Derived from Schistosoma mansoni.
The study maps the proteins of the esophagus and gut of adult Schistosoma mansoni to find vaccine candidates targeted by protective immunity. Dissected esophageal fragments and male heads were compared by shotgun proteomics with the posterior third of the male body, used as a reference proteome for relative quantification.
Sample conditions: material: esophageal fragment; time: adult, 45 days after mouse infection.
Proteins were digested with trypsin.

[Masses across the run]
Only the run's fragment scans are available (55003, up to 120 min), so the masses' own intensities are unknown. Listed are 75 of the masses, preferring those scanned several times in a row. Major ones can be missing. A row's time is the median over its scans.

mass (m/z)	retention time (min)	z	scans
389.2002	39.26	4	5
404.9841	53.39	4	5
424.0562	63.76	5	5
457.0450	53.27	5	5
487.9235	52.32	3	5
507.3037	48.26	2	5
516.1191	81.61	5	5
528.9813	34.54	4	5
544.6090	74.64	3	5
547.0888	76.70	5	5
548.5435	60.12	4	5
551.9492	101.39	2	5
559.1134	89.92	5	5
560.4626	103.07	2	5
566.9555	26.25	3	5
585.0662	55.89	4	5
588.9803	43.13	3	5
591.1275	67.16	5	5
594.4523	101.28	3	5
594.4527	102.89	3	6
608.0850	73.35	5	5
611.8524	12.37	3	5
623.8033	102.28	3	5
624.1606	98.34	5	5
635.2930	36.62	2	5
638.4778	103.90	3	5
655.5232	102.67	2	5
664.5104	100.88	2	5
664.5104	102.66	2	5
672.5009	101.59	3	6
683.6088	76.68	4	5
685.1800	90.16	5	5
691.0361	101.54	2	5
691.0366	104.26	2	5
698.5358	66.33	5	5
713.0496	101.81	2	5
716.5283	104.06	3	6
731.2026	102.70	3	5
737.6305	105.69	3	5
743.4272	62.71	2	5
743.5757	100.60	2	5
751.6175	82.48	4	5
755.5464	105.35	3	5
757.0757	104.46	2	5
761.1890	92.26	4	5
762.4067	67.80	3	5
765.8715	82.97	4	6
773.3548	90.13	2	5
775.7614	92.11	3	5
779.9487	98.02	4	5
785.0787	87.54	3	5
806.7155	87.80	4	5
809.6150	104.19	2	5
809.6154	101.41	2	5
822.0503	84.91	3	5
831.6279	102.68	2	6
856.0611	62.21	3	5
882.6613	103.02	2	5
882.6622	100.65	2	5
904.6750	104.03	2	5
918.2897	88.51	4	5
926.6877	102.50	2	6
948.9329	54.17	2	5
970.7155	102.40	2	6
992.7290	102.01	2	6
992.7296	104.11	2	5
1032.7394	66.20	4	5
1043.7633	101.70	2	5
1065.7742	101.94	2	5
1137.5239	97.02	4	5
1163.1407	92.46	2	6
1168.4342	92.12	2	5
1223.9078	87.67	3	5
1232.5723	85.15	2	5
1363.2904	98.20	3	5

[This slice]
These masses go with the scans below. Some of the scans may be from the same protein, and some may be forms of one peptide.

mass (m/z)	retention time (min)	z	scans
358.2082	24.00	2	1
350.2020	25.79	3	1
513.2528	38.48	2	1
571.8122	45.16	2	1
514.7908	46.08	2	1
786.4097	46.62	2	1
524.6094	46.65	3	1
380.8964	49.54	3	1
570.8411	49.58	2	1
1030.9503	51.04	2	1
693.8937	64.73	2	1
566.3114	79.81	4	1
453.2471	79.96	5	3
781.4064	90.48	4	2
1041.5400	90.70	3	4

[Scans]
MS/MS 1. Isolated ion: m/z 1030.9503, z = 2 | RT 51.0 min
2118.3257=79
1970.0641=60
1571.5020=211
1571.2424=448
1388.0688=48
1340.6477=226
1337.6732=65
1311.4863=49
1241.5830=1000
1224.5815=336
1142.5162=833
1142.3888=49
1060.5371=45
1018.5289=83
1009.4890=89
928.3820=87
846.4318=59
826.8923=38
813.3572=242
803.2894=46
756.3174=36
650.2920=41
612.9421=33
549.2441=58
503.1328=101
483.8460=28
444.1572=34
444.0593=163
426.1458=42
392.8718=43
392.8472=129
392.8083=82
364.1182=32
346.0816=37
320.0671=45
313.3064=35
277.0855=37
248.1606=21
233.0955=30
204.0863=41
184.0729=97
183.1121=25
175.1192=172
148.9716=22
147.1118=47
Assignment: TDM[+15.9949]ENNVVITDYTQMDR
Match probability: 99%
Protein: T-complex protein 1 subunit delta (G4VHD9)
Fragment ions:
mz,ion
175.1192,y1
549.2441,y4
650.2920,y5
813.3572,y6
928.3820,y7
1142.5162,y9
1241.5830,y10
1340.6477,y11
364.1182,b3
756.3174,b7-CH4SO
803.2894,b7-NH3
277.0855,int. M[+15.9949]E

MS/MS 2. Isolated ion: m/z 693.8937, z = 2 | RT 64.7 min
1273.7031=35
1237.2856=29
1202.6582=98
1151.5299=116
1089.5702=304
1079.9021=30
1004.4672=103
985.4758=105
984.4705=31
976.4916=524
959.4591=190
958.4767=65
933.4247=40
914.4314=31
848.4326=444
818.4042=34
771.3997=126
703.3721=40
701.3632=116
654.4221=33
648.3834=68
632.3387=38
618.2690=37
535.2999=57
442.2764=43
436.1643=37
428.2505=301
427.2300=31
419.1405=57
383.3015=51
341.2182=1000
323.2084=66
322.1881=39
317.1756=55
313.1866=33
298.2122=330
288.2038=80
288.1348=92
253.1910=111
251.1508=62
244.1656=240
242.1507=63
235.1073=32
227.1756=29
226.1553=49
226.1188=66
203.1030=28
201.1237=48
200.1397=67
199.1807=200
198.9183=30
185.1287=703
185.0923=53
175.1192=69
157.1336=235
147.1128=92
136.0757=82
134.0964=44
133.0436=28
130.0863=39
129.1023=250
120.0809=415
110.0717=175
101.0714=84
Assignment: IALIQFC[+57.0215]ISPPK
Match probability: 99%
Protein: T-complex protein 1 subunit delta (G4VHD9)
Fragment ions:
mz,ion
147.1128,y1
244.1656,y2
341.2182,y3
428.2505,y4
701.3632,y6
848.4326,y7
976.4916,y8
1089.5702,y9
1202.6582,y10
1273.7031,y11
185.1287,b2
298.2122,b3
129.1023,y1-H2O
130.0863,y1-NH3
226.1553,y2-H2O
323.2084,y3-H2O
958.4767,y8-H2O
959.4591,y8-NH3
157.1336,a2
185.0923,int. SP
199.1807,int. LI-CO
201.1237,int. IS
227.1756,int. LI
242.1507,int. IQ
436.1643,int. QFC[+57.0215]
101.0714,immonium Q
120.0809,immonium F
133.0436,immonium C(cam)
Another precursor seems to contribute: NVAIHLPVDFVTADKFADDANTEIR (4+), giving y1 175.1192, y2 288.2038, b5 535.2999, y5 632.3387, b6 648.3834, y6 703.3721, y7 818.4042, y8 933.4247, y9 1004.4672, y10 1151.5299

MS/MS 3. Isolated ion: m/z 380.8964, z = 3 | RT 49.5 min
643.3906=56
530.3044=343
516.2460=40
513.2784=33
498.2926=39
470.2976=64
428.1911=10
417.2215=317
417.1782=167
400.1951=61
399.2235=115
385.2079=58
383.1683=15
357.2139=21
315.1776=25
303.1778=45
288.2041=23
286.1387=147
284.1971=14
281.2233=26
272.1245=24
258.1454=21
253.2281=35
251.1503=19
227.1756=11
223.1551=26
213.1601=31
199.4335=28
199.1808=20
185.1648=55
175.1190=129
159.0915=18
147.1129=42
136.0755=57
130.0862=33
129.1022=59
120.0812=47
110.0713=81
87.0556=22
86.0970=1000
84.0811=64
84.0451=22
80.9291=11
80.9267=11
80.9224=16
Assignment: LVDGLILNQR
Match probability: 99%
Protein: T-complex protein 1 subunit delta (G4VHD9)
Fragment ions:
mz,ion
175.1190,y1
303.1778,y2
417.2215,y3
530.3044,y4
643.3906,y5
213.1601,b2
385.2079,b4
498.2926,b5
400.1951,y3-NH3
513.2784,y4-NH3
185.1648,a2
357.2139,a4
470.2976,a5
199.1808,int. LI-CO
227.1756,int. LI
272.1245,int. VDG
284.1971,int. GLI
286.1387,int. DGL
399.2235,int. DGLI
84.0451,immonium Q-NH3
86.0970,immonium L/I
87.0556,immonium N

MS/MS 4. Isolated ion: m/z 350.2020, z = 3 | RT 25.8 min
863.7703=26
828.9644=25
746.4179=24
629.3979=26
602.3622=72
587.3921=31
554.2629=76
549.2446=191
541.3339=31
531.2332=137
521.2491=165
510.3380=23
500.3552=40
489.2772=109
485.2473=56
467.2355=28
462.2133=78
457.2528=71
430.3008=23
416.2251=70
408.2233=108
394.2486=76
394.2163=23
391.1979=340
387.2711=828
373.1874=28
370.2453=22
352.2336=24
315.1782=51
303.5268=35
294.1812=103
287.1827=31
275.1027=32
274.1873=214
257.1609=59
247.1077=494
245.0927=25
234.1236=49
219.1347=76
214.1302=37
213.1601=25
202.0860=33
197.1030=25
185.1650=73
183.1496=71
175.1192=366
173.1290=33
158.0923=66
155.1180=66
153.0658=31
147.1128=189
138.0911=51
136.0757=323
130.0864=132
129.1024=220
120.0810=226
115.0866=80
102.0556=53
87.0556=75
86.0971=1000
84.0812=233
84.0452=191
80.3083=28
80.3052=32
Assignment: GRTM[+15.9949]SILVR
Match probability: 99%
Protein: T-complex protein 1 subunit delta (G4VHD9)
Fragment ions:
mz,ion
175.1192,y1
274.1873,y2
387.2711,y3
500.3552,y4
587.3921,y5
214.1302,b2
315.1782,b3
158.0923,b3 2+
462.2133,b4
549.2446,b5
257.1609,y2-NH3
370.2453,y3-NH3
197.1030,b2-NH3
485.2473,b5-CH4SO
531.2332,b5-H2O
287.1827,a3
521.2491,a5
185.1650,int. LV-CO
213.1601,int. LV
86.0971,immonium L/I

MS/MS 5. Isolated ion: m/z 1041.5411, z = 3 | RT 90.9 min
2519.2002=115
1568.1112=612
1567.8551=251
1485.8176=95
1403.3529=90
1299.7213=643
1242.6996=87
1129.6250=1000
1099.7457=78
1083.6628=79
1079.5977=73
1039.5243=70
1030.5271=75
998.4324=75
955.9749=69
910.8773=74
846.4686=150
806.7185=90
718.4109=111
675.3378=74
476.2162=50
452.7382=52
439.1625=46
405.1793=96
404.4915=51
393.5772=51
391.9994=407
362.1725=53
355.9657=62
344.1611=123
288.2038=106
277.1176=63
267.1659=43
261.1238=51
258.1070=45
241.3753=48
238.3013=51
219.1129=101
Assignment: AFADAFEVIPYTLAENAGLSPVQTVTELR
Match probability: 90%
Protein: T-complex protein 1 subunit delta (G4VHD9)
Fragment ions:
mz,ion
288.2038,y2
718.4109,y6
846.4686,y7
1129.6250,y10
1242.6996,y11
1299.7213,y12
219.1129,b2
405.1793,b4
476.2162,b5
258.1070,int. ADA
261.1238,int. PY
277.1176,int. FE
344.1611,int. PYT-H2O
362.1725,int. PYT
675.3378,int. PYTLAE

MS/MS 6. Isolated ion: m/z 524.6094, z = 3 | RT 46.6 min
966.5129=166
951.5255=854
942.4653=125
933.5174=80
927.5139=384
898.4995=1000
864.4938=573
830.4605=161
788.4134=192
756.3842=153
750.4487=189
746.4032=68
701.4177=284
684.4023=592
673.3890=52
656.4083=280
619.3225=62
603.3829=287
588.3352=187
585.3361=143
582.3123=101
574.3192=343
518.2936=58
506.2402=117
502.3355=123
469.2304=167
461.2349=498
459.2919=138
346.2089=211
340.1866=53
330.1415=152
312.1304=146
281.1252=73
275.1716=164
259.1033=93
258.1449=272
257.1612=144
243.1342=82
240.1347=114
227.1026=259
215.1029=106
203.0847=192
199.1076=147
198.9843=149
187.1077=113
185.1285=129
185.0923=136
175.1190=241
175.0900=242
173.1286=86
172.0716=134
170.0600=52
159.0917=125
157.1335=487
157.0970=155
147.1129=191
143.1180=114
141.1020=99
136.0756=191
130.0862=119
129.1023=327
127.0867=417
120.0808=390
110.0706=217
Assignment: AMISGGGAPEIEIAQK
Match probability: 99%
Protein: T-complex protein 1 subunit delta (G4VHD9)
Fragment ions:
mz,ion
147.1129,y1
275.1716,y2
346.2089,y3
459.2919,y4
588.3352,y5
701.4177,y6
830.4605,y7
927.5139,y8
203.0847,b2
129.1023,y1-H2O
130.0862,y1-NH3
257.1612,y2-H2O
258.1449,y2-NH3
175.0900,a2
172.0716,int. GGG
259.1033,int. SGGG
340.1866,int. PEI
469.2304,int. PEIE
582.3123,int. PEIEI
Another precursor seems to contribute: LIRDSVVDVIGEQK (3+), giving y4 461.2349, y5 574.3192, b5 585.3361, y6 673.3890, b6 684.4023, y7 788.4134, b8 898.4995

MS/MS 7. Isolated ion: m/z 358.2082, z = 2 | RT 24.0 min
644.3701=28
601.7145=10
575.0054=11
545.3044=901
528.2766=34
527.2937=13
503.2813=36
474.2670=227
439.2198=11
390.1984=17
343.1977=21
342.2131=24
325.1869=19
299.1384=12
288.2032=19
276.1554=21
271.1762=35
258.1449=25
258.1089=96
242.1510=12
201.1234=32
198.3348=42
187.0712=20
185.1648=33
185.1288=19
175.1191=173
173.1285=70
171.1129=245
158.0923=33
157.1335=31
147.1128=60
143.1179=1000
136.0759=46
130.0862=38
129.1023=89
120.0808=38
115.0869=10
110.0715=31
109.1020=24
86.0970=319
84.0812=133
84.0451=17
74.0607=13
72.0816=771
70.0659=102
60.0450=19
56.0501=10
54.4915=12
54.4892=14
Assignment: AVADAIR
Match probability: 98%
Protein: T-complex protein 1 subunit delta (G4VHD9)
Fragment ions:
mz,ion
175.1191,y1
288.2032,y2
474.2670,y4
545.3044,y5
644.3701,y6
171.1129,b2
242.1510,b3
158.0923,y1-NH3
271.1762,y2-NH3
342.2131,y3-NH3
527.2937,y5-H2O
528.2766,y5-NH3
143.1179,a2
157.1335,int. AI-CO
185.1288,int. AI
187.0712,int. AD
258.1089,int. ADA
72.0816,immonium V
86.0970,immonium L/I

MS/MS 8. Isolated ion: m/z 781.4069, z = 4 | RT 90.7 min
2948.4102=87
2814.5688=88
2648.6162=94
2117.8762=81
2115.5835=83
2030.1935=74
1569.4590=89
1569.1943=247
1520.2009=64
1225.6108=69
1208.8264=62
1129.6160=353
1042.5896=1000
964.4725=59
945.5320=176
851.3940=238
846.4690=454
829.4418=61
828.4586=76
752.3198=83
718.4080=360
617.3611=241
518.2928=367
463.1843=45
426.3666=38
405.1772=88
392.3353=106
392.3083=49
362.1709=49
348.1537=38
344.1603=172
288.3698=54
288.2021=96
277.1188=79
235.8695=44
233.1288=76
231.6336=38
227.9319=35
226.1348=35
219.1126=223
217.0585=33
Same neutral mass as scan 5, in a different charge state and at about the same time. Shared peaks include scan 5's b2, b4, y2, y6, y7 and y10.
Assignment: AFADAFEVIPYTLAENAGLSPVQTVTELR
Match probability: 90%
Protein: T-complex protein 1 subunit delta (G4VHD9)
Fragment ions:
mz,ion
288.2021,y2
518.2928,y4
617.3611,y5
718.4080,y6
846.4690,y7
945.5320,y8
1042.5896,y9
1129.6160,y10
219.1126,b2
405.1772,b4
752.3198,b7
851.3940,b8
964.4725,b9
828.4586,y7-H2O
829.4418,y7-NH3
277.1188,int. FE
344.1603,int. PYT-H2O
348.1537,int. AFE
362.1709,int. PYT
463.1843,int. DAFE

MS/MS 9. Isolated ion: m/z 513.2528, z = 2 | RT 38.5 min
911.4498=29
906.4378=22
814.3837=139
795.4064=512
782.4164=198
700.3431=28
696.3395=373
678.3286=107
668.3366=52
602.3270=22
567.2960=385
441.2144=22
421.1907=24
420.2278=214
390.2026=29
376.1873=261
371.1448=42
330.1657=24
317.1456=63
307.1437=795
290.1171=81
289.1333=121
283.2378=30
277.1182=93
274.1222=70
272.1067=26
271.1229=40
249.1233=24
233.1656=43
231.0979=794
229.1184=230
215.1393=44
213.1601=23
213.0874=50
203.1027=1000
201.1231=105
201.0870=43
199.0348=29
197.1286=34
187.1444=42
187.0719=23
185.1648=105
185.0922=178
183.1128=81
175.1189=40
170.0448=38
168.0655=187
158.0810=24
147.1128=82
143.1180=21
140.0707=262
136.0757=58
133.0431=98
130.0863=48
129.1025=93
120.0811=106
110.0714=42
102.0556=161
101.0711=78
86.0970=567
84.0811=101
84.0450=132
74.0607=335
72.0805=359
Assignment: TEVEFIC[+57.0215]K
Match probability: 99%
Protein: T-complex protein 1 subunit delta (G4VHD9)
Fragment ions:
mz,ion
147.1128,y1
307.1437,y2
420.2278,y3
567.2960,y4
696.3395,y5
795.4064,y6
231.0979,b2
330.1657,b3
129.1025,y1-H2O
130.0863,y1-NH3
289.1333,y2-H2O
290.1171,y2-NH3
678.3286,y5-H2O
906.4378,y7-H2O
213.0874,b2-H2O
74.0607,a1
203.1027,a2
201.1231,int. EV-CO
229.1184,int. EV
249.1233,int. EF-CO
274.1222,int. IC[+57.0215]
277.1182,int. EF
376.1873,int. VEF
390.2026,int. EFI
421.1907,int. FIC[+57.0215]
72.0805,immonium V
84.0450,immonium E-H2O
84.0811,immonium K-NH3
86.0970,immonium L/I
102.0556,immonium E
120.0811,immonium F
133.0431,immonium C(cam)

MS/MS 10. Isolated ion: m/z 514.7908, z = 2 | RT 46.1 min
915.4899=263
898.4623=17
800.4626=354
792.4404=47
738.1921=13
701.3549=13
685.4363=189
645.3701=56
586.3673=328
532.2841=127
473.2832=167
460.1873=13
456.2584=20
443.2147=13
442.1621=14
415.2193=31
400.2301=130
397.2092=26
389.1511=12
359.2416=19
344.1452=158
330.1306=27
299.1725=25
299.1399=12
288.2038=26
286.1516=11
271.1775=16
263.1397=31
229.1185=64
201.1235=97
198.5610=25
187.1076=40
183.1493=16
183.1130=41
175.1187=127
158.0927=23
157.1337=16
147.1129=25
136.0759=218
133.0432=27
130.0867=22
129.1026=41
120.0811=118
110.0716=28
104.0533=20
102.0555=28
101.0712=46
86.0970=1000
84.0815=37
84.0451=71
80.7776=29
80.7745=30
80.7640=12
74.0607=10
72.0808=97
Assignment: IDDVINAIR
Match probability: 99%
Protein: T-complex protein 1 subunit delta (G4VHD9)
Fragment ions:
mz,ion
175.1187,y1
288.2038,y2
359.2416,y3
473.2832,y4
586.3673,y5
685.4363,y6
800.4626,y7
915.4899,y8
229.1185,b2
344.1452,b3
443.2147,b4
158.0927,y1-NH3
271.1775,y2-NH3
456.2584,y4-NH3
898.4623,y8-NH3
201.1235,a2
415.2193,a4
299.1725,int. INA
330.1306,int. DDV
72.0808,immonium V
86.0970,immonium L/I

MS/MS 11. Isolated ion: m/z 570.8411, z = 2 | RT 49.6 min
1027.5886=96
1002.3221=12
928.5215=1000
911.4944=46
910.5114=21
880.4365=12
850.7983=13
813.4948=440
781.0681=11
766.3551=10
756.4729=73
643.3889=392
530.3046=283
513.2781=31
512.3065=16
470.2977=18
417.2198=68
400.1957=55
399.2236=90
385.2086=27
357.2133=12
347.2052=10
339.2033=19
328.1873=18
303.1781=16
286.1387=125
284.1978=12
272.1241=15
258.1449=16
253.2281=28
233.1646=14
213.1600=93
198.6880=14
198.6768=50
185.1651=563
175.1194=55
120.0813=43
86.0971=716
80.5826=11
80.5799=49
Same neutral mass as scan 3, in a different charge state and at about the same time. The peaks in common include scan 3's b2, b4, y1, y2, y3, y4 and y5.
Assignment: LVDGLILNQR
Match probability: 99%
Protein: T-complex protein 1 subunit delta (G4VHD9)
Fragment ions:
mz,ion
175.1194,y1
303.1781,y2
417.2198,y3
530.3046,y4
643.3889,y5
756.4729,y6
813.4948,y7
928.5215,y8
1027.5886,y9
213.1600,b2
328.1873,b3
385.2086,b4
400.1957,y3-NH3
513.2781,y4-NH3
910.5114,y8-H2O
911.4944,y8-NH3
185.1651,a2
357.2133,a4
272.1241,int. VDG
284.1978,int. GLI
286.1387,int. DGL
399.2236,int. DGLI
86.0971,immonium L/I

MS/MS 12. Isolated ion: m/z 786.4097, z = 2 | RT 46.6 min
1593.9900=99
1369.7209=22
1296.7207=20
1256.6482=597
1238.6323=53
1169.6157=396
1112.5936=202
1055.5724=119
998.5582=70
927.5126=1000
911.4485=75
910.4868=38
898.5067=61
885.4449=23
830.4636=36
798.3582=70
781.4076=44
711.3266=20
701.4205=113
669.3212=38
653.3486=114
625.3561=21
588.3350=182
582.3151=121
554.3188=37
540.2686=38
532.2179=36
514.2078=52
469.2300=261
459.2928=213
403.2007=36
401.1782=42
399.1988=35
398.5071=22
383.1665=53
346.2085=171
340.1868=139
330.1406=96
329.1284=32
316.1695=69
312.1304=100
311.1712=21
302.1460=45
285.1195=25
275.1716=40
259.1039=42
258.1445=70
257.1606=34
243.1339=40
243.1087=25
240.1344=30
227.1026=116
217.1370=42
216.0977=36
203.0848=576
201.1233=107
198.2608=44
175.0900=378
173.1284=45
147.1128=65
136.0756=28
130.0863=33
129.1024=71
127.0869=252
The same neutral mass as scan 6, at another charge and at about the same time. Recurring here: that scan's y1, y2, y3, y4, y5, y6, y7 and y8.
Assignment: AMISGGGAPEIEIAQK
Match probability: 99%
Protein: T-complex protein 1 subunit delta (G4VHD9)
Fragment ions:
mz,ion
147.1128,y1
275.1716,y2
346.2085,y3
459.2928,y4
588.3350,y5
701.4205,y6
830.4636,y7
927.5126,y8
998.5582,y9
1055.5724,y10
1112.5936,y11
1169.6157,y12
1256.6482,y13
1369.7209,y14
203.0848,b2
316.1695,b3
403.2007,b4
129.1024,y1-H2O
130.0863,y1-NH3
257.1606,y2-H2O
258.1445,y2-NH3
910.4868,y8-NH3
1238.6323,y13-H2O
175.0900,a2
173.1284,int. IS-CO
201.1233,int. IS
227.1026,int. PE
243.1087,int. GGGA
243.1339,int. EI
259.1039,int. SGGG
340.1868,int. PEI
469.2300,int. PEIE
582.3151,int. PEIEI
653.3486,int. PEIEIA

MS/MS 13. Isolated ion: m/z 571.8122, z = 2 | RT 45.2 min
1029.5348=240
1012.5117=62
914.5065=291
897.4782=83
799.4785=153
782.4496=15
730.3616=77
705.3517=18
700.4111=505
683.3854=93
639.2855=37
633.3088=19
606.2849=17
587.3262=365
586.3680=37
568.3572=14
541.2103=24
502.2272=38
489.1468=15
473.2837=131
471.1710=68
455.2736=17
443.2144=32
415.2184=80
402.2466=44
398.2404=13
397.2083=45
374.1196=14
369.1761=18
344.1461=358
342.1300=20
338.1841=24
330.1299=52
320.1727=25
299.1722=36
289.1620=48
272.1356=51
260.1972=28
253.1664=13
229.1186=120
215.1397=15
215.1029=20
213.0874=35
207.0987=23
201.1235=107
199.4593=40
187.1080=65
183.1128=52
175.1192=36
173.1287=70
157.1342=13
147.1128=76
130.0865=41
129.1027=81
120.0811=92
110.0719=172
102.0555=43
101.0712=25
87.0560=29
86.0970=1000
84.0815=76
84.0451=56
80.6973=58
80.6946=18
Compared with scan 10, the neutral mass is about 114.04 Da heavier. Recurring here: scan 10's b2, b3 and b4. Moved by the same mass: scan 10's y1 to 289.1620 (y2 here), y2 to 402.2466 (y3 here), y3 to 473.2837 (y4 here), y4 to 587.3262 (y5 here), y5 to 700.4111 (y6 here).
Assignment: IDDVINAIRN
Match probability: 99%
Protein: T-complex protein 1 subunit delta (G4VHD9)
Fragment ions:
mz,ion
289.1620,y2
402.2466,y3
473.2837,y4
587.3262,y5
700.4111,y6
799.4785,y7
914.5065,y8
1029.5348,y9
229.1186,b2
344.1461,b3
443.2144,b4
272.1356,y2-NH3
455.2736,y4-H2O
683.3854,y6-NH3
782.4496,y7-NH3
897.4782,y8-NH3
1012.5117,y9-NH3
201.1235,a2
415.2184,a4
187.1080,int. DV-CO
215.1029,int. DV
299.1722,int. INA
330.1299,int. DDV
398.2404,int. VINA
86.0970,immonium L/I
87.0560,immonium N

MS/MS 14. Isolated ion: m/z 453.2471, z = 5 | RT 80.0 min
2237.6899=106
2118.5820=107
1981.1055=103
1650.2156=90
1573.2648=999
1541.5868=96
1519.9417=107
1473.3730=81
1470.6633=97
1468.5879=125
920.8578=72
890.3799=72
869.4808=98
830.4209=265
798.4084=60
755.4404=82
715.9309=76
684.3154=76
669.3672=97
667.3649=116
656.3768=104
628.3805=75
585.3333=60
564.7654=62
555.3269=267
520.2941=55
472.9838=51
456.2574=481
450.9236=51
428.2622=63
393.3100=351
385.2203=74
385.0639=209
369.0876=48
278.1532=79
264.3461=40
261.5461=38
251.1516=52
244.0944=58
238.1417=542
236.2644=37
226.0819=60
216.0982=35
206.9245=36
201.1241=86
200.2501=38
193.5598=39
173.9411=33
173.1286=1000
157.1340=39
Assignment: SILRDAVNELALHYFNKMK
Match probability: 99%
Protein: T-complex protein 1 subunit delta (G4VHD9)
Fragment ions:
mz,ion
278.1532,y2
520.2941,y4
667.3649,y5
830.4209,y6
201.1241,b2
585.3333,b5
656.3768,b6
755.4404,b7
869.4808,b8
173.1286,a2
628.3805,a6
385.2203,int. LRD
456.2574,int. LRDA

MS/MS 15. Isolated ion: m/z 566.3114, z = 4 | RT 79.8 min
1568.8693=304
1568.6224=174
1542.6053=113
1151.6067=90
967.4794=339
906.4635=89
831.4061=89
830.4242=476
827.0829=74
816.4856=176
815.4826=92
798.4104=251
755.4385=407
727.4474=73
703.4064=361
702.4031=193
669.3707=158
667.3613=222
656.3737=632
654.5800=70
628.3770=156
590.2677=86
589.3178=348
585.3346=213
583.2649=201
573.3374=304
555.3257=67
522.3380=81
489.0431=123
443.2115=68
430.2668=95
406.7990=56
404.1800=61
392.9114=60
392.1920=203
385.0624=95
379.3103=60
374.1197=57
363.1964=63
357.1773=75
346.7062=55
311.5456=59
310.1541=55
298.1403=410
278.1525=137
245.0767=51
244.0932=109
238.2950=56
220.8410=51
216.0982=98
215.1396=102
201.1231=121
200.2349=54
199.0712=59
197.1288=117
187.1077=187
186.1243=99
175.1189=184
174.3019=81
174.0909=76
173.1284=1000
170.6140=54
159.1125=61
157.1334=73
Same neutral mass as scan 14, at another charge and at about the same time. Shared peaks include that scan's b2, b5, b6, b7, y2, y5 and y6.
Assignment: SILRDAVNELALHYFNKMK
Match probability: 90%
Protein: T-complex protein 1 subunit delta (G4VHD9)
Fragment ions:
mz,ion
278.1525,y2
667.3613,y5
830.4242,y6
967.4794,y7
1151.6067,y9
201.1231,b2
585.3346,b5
656.3737,b6
755.4385,b7
173.1284,a2
628.3770,a6
727.4474,a7
357.1773,int. NEL

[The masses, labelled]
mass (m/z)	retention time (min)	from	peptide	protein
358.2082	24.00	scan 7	AVADAIR	T-complex protein 1 subunit delta (G4VHD9)
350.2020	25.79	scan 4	GRTM[+15.9949]SILVR	T-complex protein 1 subunit delta (G4VHD9)
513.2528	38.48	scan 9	TEVEFIC[+57.0215]K	T-complex protein 1 subunit delta (G4VHD9)
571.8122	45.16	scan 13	IDDVINAIRN	T-complex protein 1 subunit delta (G4VHD9)
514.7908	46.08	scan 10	IDDVINAIR	T-complex protein 1 subunit delta (G4VHD9)
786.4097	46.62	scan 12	AMISGGGAPEIEIAQK	T-complex protein 1 subunit delta (G4VHD9)
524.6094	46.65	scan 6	AMISGGGAPEIEIAQK	T-complex protein 1 subunit delta (G4VHD9)
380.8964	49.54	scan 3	LVDGLILNQR	T-complex protein 1 subunit delta (G4VHD9)
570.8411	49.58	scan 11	LVDGLILNQR	T-complex protein 1 subunit delta (G4VHD9)
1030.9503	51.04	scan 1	TDM[+15.9949]ENNVVITDYTQMDR	T-complex protein 1 subunit delta (G4VHD9)
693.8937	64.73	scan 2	IALIQFC[+57.0215]ISPPK	T-complex protein 1 subunit delta (G4VHD9)
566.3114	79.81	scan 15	SILRDAVNELALHYFNKMK	T-complex protein 1 subunit delta (G4VHD9)
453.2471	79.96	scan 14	SILRDAVNELALHYFNKMK	T-complex protein 1 subunit delta (G4VHD9)
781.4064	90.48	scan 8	AFADAFEVIPYTLAENAGLSPVQTVTELR	T-complex protein 1 subunit delta (G4VHD9)
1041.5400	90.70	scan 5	AFADAFEVIPYTLAENAGLSPVQTVTELR	T-complex protein 1 subunit delta (G4VHD9)

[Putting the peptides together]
- Scans 1, 2, 3, 4, 5, 6, 7, 8, 9, 10, 11, 12, 13, 14 and 15: 11 peptides of T-complex protein 1 subunit delta (G4VHD9). These scans cover residues 41-47, 221-230, 245-273, 302-320, 330-337, 380-388, 417-432, 450-478 and 529-538 of its 538 residues.